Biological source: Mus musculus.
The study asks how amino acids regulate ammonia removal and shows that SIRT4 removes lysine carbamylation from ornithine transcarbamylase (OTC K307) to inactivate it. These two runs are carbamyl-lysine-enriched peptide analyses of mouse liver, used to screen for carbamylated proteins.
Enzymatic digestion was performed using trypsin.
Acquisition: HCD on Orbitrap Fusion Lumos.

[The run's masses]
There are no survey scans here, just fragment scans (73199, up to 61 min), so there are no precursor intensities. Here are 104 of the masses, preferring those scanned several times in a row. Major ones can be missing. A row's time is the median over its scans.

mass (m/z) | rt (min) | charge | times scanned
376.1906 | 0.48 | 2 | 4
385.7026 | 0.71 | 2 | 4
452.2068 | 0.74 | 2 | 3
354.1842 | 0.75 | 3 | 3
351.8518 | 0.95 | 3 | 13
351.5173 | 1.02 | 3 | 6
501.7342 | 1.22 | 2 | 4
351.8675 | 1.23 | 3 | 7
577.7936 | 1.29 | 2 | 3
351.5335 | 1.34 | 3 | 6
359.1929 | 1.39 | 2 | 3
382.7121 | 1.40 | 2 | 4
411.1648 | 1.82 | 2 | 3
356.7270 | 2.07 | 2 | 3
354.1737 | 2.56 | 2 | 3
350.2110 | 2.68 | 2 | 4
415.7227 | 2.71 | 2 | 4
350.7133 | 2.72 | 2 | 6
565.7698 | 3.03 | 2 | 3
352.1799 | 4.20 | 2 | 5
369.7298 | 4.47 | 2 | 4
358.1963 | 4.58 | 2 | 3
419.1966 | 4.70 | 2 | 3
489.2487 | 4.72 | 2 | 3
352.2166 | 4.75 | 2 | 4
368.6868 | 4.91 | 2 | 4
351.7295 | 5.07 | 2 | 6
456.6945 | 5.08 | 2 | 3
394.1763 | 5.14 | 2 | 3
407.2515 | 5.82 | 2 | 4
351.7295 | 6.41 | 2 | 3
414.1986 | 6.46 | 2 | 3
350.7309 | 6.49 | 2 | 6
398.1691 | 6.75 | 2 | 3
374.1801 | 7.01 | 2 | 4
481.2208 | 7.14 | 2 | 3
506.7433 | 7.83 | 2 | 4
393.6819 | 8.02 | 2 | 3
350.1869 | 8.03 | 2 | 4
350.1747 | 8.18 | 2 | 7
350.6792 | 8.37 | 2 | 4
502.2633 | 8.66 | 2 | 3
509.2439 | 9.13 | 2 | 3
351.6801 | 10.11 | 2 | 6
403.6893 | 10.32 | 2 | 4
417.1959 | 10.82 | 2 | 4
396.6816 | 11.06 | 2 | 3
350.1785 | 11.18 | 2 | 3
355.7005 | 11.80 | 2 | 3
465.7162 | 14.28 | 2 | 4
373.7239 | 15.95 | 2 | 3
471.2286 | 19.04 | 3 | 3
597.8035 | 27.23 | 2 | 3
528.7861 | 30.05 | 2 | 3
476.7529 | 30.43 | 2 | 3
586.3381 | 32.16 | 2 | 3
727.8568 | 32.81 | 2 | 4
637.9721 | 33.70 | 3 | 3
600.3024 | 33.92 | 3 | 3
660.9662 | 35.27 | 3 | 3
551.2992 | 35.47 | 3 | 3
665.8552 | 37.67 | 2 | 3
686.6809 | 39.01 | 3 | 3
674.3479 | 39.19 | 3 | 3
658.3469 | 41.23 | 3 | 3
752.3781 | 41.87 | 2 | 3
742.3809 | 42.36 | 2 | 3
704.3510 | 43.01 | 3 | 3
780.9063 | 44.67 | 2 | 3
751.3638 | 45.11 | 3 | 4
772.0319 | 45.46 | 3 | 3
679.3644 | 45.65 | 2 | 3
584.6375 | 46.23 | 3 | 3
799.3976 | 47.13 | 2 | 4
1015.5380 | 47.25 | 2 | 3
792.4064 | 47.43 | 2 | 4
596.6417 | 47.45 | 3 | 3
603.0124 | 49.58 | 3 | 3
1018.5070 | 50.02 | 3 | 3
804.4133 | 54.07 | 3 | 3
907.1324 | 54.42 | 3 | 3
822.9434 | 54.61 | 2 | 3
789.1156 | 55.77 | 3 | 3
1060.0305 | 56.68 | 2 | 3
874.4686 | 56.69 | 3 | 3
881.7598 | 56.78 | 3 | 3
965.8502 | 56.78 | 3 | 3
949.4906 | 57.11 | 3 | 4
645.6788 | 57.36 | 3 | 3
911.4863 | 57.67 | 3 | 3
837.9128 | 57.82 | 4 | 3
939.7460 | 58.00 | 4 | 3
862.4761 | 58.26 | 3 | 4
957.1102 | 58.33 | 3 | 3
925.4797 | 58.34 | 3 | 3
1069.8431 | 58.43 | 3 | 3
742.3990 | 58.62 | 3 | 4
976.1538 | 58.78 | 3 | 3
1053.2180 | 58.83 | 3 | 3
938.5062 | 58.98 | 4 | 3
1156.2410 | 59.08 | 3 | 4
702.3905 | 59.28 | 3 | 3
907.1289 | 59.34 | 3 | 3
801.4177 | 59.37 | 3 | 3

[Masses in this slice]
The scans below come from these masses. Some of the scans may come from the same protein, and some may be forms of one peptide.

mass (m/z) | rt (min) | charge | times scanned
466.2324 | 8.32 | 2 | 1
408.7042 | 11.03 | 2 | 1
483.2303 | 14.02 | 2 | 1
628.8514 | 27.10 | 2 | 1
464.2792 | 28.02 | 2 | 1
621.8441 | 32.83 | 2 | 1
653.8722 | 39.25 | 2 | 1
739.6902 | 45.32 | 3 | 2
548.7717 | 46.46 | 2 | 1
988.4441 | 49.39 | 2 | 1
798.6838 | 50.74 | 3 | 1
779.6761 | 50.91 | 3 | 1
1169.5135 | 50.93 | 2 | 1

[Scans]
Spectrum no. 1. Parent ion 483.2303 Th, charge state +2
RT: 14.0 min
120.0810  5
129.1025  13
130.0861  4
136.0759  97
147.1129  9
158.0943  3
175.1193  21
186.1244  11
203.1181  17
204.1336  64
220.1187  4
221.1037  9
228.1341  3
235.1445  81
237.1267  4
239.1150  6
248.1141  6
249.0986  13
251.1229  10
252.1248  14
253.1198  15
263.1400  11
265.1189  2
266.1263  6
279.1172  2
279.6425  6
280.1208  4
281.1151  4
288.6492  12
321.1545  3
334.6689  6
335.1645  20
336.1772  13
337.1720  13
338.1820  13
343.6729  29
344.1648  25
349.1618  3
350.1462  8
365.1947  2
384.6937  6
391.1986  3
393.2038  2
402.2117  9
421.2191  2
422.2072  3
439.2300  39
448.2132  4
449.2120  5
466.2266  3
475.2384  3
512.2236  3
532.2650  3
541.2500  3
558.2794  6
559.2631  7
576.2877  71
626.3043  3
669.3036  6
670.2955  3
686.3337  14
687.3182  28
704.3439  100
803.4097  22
Rank 1: TVHTYC[Carbamidomethyl]GK (35%)
Peak labels: 136.0759 imm. Y | 204.1336 y2+ | 439.2300 b4+ | 338.1820 b3+ | 129.1025 y1-H2O+ | 186.1244 y2-H2O+ | 147.1129 y1+ | 130.0861 y1-NH3+ | 220.1187 b4++ | 421.2191 b4-H2O+

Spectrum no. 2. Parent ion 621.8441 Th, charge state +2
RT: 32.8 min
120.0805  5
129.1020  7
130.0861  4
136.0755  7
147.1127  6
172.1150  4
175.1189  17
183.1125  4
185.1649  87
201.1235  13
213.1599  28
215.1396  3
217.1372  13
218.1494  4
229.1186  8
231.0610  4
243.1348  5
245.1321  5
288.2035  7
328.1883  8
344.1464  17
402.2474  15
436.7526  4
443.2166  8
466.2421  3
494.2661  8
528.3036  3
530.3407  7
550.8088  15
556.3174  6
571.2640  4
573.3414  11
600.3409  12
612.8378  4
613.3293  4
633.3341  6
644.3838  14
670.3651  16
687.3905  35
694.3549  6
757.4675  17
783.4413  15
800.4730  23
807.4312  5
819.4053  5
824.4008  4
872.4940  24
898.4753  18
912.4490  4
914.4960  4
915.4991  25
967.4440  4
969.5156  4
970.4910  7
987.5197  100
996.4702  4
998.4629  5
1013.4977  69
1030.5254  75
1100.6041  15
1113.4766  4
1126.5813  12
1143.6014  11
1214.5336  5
Rank 1: VLDDLNK[Carbamyl]NIR (90%)
Peak labels: 185.1649 a2+ | 1030.5254 y8+ | 1013.4977 y8-NH3+ | 687.3905 y5+ | 213.1599 b2+ | 915.4991 y7+ | 800.4730 y6+ | 898.4753 y7-NH3+ | 175.1189 y1+ | 344.1464 int LDD | 670.3651 y5-NH3+ | 402.2474 y3+ | 783.4413 y6-NH3+ | 201.1235 int LD-CO | 1126.5813 y9-NH3+ | 573.3414 y4+ | 1143.6014 y9+ | 229.1186 int LD | 443.2166 b4+ | 328.1883 b3+ | 288.2035 y2+ | 556.3174 y4-NH3+ | 612.8378 p-H2O++ | 231.0610 int DD | 613.3293 p-NH3++

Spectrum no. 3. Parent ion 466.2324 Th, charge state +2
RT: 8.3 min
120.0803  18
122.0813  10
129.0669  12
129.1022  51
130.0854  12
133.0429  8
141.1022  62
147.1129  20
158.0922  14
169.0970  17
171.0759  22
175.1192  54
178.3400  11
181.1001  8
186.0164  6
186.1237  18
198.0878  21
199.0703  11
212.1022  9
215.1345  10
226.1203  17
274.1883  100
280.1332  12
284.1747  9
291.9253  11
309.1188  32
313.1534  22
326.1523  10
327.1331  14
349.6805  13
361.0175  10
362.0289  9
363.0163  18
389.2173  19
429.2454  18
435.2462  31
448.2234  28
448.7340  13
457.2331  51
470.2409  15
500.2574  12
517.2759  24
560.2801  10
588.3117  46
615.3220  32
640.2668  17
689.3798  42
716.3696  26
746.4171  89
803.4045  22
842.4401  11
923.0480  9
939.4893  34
Rank 1: QSQAQDVR (99%)
Peak labels: 274.1883 y2+ | 175.1192 y1+ | 457.2331 p-H2O++ | 588.3117 y5+ | 716.3696 y6+ | 517.2759 y4+ | 803.4045 y7+ | 198.0878 b2-H2O+ | 389.2173 y3+ | 640.2668 b6-H2O+ | 327.1331 b3-NH3+ | 158.0922 y1-NH3+ | 349.6805 y6-H2O++ | 199.0703 b2-NH3+ | 326.1523 b3-H2O+

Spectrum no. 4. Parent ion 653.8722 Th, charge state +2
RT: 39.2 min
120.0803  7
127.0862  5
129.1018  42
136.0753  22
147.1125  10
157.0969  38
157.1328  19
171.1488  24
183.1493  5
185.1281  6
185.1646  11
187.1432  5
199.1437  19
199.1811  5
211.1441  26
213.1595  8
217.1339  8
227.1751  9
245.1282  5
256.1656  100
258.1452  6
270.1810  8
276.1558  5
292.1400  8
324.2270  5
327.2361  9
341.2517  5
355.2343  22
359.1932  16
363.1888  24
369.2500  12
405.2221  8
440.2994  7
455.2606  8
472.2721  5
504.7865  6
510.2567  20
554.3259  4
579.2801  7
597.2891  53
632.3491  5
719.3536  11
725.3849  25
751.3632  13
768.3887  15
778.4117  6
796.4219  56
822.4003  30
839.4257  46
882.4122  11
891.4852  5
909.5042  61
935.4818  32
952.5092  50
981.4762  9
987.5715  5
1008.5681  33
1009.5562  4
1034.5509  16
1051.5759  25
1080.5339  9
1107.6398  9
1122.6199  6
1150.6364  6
Rank 1: GVVVLAK[Carbamyl]SFSEK (90%)
Peak labels: 256.1656 b3+ | 597.2891 y5+ | 952.5092 y8+ | 839.4257 y7+ | 129.1018 a2+ | 157.0969 b2+ | 935.4818 y8-NH3+ | 822.4003 y7-NH3+ | 1051.5759 y9+ | 171.1488 int VV-CO | 363.1888 y3+ | 355.2343 b4+ | 510.2567 y4+ | 199.1437 int VV | 157.1328 int LA-CO | 1034.5509 y9-NH3+ | 768.3887 y6+ | 751.3632 y6-NH3+ | 185.1646 int VL-CO | 147.1125 y1+ | 213.1595 int VL | 579.2801 y5-H2O+ | 120.0803 imm. F | 1150.6364 y10+ | 258.1452 y2-H2O+ | 185.1281 int LA | 276.1558 y2+

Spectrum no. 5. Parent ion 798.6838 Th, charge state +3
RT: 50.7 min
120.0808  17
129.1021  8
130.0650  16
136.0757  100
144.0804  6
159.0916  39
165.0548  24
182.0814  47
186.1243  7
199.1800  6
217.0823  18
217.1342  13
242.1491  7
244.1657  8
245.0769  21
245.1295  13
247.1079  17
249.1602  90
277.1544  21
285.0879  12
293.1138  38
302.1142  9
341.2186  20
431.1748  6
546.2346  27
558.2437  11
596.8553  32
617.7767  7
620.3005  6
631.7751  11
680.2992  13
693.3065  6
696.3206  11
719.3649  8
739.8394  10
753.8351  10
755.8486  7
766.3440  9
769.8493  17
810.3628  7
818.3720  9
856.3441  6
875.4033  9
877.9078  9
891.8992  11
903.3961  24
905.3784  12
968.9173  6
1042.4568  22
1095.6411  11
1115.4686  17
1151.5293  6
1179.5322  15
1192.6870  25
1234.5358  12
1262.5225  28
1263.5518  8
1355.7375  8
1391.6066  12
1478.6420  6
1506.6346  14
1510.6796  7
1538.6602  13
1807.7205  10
Rank 1: YISGSSFK[Carbamidomethyl]DHPDFPFWDEY (30%)
Peak labels: 136.0757 imm. Y | 249.1602 a2+ | 182.0814 y1+ | 159.0916 imm. W | 293.1138 y2-H2O+ | 546.2346 int PFWD | 1042.4568 b17++ | 245.0769 int DE | 277.1544 b2+ | 217.0823 int DE-CO | 769.8493 b13++ | 120.0808 imm. F | 1179.5322 b10+ | 217.1342 int FP-CO | 245.1295 int FP | 1538.6602 b13+ | 1391.6066 b12+ | 891.8992 b15++ | 696.3206 b12++ | 302.1142 int WD | 818.3720 b14++ | 1510.6796 a13+ | 856.3441 y6+

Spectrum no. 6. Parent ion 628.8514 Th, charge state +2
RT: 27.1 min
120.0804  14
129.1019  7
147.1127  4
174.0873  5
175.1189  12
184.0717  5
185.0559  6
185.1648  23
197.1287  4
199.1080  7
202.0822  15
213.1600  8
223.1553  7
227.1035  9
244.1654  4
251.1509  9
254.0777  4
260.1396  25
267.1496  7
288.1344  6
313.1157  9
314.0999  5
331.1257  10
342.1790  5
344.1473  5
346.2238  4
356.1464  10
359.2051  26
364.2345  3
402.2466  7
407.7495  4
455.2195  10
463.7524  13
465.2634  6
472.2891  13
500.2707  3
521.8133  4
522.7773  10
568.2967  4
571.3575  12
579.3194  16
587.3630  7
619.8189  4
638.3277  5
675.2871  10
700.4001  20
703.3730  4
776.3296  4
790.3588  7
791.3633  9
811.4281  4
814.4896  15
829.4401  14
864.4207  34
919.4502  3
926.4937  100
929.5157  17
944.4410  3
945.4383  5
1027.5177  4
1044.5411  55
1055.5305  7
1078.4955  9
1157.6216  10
Against scan 2, this peptide measures about 14.01 Da heavier. The peaks in common include scan 2's b2+, y1+ and y3+. Shifted by that mass: scan 2's y4+ to 587.3630, y6+ to 814.4896, y7+ to 929.5157, y8+ to 1044.5411, y9+ to 1157.6216.
Rank 1: VLDDLNK[Carbamidomethyl]NIR (90%)
Peak labels: 1044.5411 y8+ | 185.1648 a2+ | 929.5157 y7+ | 579.3194 y9++ | 814.4896 y6+ | 175.1189 y1+ | 522.7773 y8++ | 1157.6216 y9+ | 213.1600 b2+ | 587.3630 y4+ | 402.2466 y3+ | 465.2634 y7++ | 344.1473 int LDD | 1027.5177 y8-NH3+ | 407.7495 y6++

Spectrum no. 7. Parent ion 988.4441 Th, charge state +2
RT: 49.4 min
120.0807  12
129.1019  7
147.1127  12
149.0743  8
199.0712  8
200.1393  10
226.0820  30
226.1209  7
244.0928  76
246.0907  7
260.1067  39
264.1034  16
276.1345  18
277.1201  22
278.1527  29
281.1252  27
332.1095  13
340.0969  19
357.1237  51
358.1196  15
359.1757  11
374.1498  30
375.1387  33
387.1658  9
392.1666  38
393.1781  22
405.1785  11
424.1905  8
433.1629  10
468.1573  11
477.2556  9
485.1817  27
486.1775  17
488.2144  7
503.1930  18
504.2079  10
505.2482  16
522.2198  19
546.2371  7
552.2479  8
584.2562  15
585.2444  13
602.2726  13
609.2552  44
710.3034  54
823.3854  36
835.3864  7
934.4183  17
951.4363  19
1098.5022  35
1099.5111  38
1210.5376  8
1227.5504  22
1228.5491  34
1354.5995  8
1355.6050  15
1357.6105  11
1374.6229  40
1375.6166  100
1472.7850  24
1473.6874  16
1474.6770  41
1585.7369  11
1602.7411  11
Rank 1: ENMQVFEFQLTSEDMK (99%)
Peak labels: 244.0928 b2+ | 710.3034 y6+ | 357.1237 b3-H2O+ | 609.2552 y5+ | 1374.6229 y11+ | 260.1067 int MQ | 1099.5111 y9+ M+1 | 823.3854 y7+ | 1098.5022 y9+ | 375.1387 b3+ | 374.1498 int NMQ | 226.0820 b2-H2O+ | 278.1527 y2+ | 485.1817 b4-H2O+ | 1227.5504 y10+ | 393.1781 y3+ | 277.1201 int FE | 951.4363 y8+ | 522.2198 y4+ | 276.1345 int FQ | 503.1930 b4+ | 934.4183 y8-NH3+ | 1473.6874 y12+ | 584.2562 b5-H2O+ | 332.1095 int SED | 147.1127 y1+ | 120.0807 imm. F | 359.1757 int MQV | 405.1785 int EFQ | 1357.6105 y11-NH3+ | 504.2079 y4-H2O+ | 387.1658 int EFQ-H2O | 552.2479 int FEFQ | 1210.5376 y10-NH3+ | 129.1019 y1-H2O+ | 246.0907 int NM

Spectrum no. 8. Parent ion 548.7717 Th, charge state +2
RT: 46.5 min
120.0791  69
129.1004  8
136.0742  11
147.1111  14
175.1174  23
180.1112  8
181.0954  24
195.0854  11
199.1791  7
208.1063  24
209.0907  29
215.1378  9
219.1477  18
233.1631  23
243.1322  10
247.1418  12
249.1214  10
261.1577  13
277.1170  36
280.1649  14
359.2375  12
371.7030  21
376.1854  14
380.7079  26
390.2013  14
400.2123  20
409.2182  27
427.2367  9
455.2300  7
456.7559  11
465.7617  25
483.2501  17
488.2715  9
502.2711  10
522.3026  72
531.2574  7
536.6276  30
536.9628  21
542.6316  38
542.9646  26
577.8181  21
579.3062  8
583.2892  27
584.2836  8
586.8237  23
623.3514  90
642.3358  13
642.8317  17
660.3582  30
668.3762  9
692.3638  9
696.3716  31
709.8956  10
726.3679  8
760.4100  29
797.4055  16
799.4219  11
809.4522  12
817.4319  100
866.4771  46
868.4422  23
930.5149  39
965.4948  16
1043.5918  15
Rank 1: MPAAFMGMLK (90%)
Peak labels: 120.0791 imm. F | 868.4422 y8+ | 483.2501 y9++ | 965.4948 y9+ | 797.4055 y7+ | 147.1111 y1+ | 726.3679 y6+
Likely interfering peptide: QPVFELLGHTYAIR/3 at m/z 548.64, with 175.1174 y1+ | 359.2375 y3+ | 522.3026 y4+ | 623.3514 y5+ | 760.4100 y6+ | 817.4319 y7+ | 930.5149 y8+

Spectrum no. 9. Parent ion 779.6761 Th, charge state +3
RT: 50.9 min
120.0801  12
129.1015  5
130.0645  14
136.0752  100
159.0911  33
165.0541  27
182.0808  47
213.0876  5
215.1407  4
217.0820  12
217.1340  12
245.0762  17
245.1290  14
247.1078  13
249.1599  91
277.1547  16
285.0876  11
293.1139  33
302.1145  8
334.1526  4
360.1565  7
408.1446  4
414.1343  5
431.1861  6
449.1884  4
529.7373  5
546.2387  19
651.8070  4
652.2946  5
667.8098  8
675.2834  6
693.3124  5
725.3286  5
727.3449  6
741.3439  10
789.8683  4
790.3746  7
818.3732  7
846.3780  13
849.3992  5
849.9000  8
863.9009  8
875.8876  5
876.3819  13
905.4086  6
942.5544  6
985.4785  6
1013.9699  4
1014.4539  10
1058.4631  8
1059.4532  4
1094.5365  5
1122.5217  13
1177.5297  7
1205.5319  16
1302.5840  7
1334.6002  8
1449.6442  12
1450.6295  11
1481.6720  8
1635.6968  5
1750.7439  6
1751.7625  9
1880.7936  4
Rank 1: YISGSSFKDHPDFPFWDEY (90%)
Peak labels: 136.0752 imm. Y | 249.1599 a2+ | 182.0808 y1+ | 159.0911 imm. W | 293.1139 y2-H2O+ | 546.2387 int PFWD | 245.0762 int DE | 277.1547 b2+ | 245.1290 int FP | 1122.5217 b10+ | 217.0820 int DE-CO | 217.1340 int FP-CO | 120.0801 imm. F | 741.3439 b13++ | 302.1145 int WD | 1334.6002 b12+ | 1481.6720 b13+ | 667.8098 b12++ | 790.3746 b14++ M+1 | 360.1565 int PDF | 985.4785 b9+ | 675.2834 int PFWDE | 1094.5365 a10+ | 213.0876 int PD | 725.3286 y18+++ | 1013.9699 b17++ | 408.1446 y3-H2O+ | 789.8683 b14++

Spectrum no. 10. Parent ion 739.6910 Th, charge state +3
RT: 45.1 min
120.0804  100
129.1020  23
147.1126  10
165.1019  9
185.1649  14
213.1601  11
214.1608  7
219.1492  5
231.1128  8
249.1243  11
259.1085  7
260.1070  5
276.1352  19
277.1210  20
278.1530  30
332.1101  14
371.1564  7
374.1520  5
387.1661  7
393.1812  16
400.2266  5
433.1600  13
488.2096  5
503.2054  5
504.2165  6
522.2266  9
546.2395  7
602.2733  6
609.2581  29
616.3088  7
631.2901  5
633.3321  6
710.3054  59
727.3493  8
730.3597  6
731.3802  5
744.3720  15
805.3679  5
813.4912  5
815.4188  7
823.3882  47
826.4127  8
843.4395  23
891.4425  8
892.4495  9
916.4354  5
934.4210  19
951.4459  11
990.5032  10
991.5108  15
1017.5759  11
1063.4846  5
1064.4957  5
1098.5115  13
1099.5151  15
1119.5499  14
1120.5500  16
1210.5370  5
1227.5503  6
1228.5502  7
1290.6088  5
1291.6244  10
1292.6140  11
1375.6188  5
Against scan 7, the neutral mass is about 241.18 Da heavier. Recurring here: that scan's y3+, y4+, y5+, y6+, y7+, y8+, y9+ and y10+. Shifted by that mass: scan 7's b3+ to 616.3088 (b5+ here), b4+ to 744.3720 (b6+ here).
Rank 1: IKENMQVFEFQLTSEDMK (99%)
Peak labels: 120.0804 imm. F | 710.3054 y6+ | 823.3882 y7+ | 278.1530 y2+ | 609.2581 y5+ | 843.4395 b7+ | 129.1020 y1-H2O+ | 934.4210 y8-NH3+ | 276.1352 int FQ | 393.1812 y3+ | 1120.5500 b9+ M+1 | 744.3720 b6+ | 1099.5151 y9+ M+1 | 1119.5499 b9+ | 332.1101 int SED | 1098.5115 y9+ | 433.1600 int TSED | 951.4459 y8+ | 990.5032 b8+ | 147.1126 y1+ | 522.2266 y4+ | 826.4127 b7-NH3+ | 727.3493 b6-NH3+ | 1228.5502 y10+ M+1 | 616.3088 b5+ | 504.2165 y4-H2O+ | 1227.5503 y10+ | 805.3679 y7-H2O+ | 374.1520 int NMQ | 260.1070 int MQ | 1210.5370 y10-NH3+

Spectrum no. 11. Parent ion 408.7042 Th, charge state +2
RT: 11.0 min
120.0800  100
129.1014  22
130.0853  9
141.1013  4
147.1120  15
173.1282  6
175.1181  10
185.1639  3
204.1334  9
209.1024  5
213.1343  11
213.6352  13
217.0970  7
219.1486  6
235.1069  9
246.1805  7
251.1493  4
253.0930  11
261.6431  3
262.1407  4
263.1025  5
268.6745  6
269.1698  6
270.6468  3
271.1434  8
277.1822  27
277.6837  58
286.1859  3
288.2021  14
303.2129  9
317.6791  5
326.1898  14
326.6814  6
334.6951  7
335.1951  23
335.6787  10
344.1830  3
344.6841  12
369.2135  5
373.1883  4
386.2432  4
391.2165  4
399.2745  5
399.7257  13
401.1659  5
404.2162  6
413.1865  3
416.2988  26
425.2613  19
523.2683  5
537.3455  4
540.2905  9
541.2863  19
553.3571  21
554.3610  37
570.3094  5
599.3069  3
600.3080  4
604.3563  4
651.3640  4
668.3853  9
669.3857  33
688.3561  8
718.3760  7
Rank 1: AGFHAEGK (98%)
Peak labels: 120.0800 imm. F | 129.1014 y1-H2O+ | 147.1120 y1+ | 204.1334 y2+ | 130.0853 y1-NH3+ | 271.1434 y5++ | 404.2162 y4+ | 523.2683 y5-H2O+ | 373.1883 y7++ | 413.1865 b4+

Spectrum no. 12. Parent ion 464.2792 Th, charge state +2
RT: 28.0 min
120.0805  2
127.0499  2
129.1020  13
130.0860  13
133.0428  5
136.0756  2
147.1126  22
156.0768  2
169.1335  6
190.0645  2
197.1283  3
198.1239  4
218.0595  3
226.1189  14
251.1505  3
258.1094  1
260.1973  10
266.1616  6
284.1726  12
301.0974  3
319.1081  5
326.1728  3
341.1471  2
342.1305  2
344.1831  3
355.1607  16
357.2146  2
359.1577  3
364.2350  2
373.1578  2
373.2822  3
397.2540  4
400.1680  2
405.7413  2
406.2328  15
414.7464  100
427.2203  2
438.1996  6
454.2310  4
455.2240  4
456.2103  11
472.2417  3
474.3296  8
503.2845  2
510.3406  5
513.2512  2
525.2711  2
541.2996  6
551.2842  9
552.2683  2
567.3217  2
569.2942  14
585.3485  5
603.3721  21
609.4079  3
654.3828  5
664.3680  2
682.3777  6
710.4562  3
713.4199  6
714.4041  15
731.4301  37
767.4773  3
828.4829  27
Rank 1: VPQETLLK (99%)
Peak labels: 414.7464 y7++ | 731.4301 y6+ | 828.4829 y7+ | 147.1126 y1+ | 603.3721 y5+ | 355.1607 int PQE | 714.4041 y6-NH3+ | 406.2328 y7-NH3++ | 569.2942 int PQETL | 226.1189 int PQ | 130.0860 y1-NH3+ | 129.1020 y1-H2O+ | 456.2103 int PQET | 260.1973 y2+ | 474.3296 y4+ | 713.4199 y6-H2O+ | 682.3777 int PQETLL | 169.1335 a2+ | 454.2310 b4+ | 198.1239 int PQ-CO | 373.2822 y3+ | 472.2417 int QETL | 197.1283 b2+ | 344.1831 int ETL | 326.1728 int ETL-H2O | 359.1577 int QET | 341.1471 int QET-H2O | 357.2146 y6-H2O++ | 405.7413 y7-H2O++ | 258.1094 int QE

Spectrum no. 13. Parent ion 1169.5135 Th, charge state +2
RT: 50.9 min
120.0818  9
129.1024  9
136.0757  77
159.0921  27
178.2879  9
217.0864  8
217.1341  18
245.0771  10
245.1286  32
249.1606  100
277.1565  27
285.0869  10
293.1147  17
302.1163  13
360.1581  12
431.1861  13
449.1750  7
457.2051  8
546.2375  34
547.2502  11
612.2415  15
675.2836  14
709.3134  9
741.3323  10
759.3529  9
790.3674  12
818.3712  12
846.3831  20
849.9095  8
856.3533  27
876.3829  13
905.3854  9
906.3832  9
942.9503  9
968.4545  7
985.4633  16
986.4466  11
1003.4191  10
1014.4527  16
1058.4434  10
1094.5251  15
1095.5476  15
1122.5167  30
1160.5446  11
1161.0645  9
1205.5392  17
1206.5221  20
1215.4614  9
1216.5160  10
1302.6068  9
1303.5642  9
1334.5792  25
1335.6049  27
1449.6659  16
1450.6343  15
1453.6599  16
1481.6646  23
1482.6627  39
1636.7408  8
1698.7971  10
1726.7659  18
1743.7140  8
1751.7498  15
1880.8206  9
Rank 1: YISGSSFKDHPDFPFWDEY as its M+1 isotope (80%)
Peak labels: 249.1606 a2+ | 136.0757 imm. Y | 1482.6627 b13+ M+1 | 546.2375 int PFWD | 1122.5167 b10+ | 159.0921 imm. W | 856.3533 y6+ | 277.1565 b2+ | 1334.5792 b12+ | 1481.6646 b13+ | 293.1147 y2-H2O+ | 985.4633 b9+ | 1094.5251 a10+ | 612.2415 y4+ | 360.1581 int PDF | 1003.4191 y7+ | 741.3323 b13++ | 906.3832 y14-H2O++ | 120.0818 imm. F | 457.2051 int PDFP | 968.4545 b9-NH3+

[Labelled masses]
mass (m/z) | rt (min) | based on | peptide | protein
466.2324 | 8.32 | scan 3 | QSQAQDVR | Idh3b
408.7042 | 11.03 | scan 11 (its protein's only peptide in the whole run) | AGFHAEGK | Lrrc40 (rests on one peptide)
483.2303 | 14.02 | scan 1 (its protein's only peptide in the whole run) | TVHTYC[Carbamidomethyl]GK (only a guess) | Gxylt1, if the peptide is right (rests on one peptide)
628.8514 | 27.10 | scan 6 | VLDDLNK[Carbamidomethyl]NIR | Akr1c6
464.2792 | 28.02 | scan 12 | VPQETLLK | Sephs2
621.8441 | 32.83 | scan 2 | VLDDLNK[Carbamyl]NIR | Akr1c6
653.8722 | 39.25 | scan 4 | GVVVLAK[Carbamyl]SFSEK | Akr1c6
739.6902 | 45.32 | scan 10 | IKENMQVFEFQLTSEDMK | Akr1c6
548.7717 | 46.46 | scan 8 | MPAAFMGMLK | Ptgr1
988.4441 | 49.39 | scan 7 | ENMQVFEFQLTSEDMK | Akr1c6
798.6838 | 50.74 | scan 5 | YISGSSFK[Carbamidomethyl]DHPDFPFWDEY (only a guess) | Akr1c6, if the peptide is right
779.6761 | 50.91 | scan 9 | YISGSSFKDHPDFPFWDEY | Akr1c6
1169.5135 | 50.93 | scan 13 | YISGSSFKDHPDFPFWDEY as its M+1 isotope (uncertain) | Akr1c6, if the peptide is right

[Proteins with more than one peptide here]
- Scans 2, 4, 6, 7, 9 and 10: 5 peptides of Estradiol 17 beta-dehydrogenase 5 (Akr1c6, P70694). These scans cover residues 264-275 and 277-323 of its 323 residues. Scans 5 and 13 may belong here too.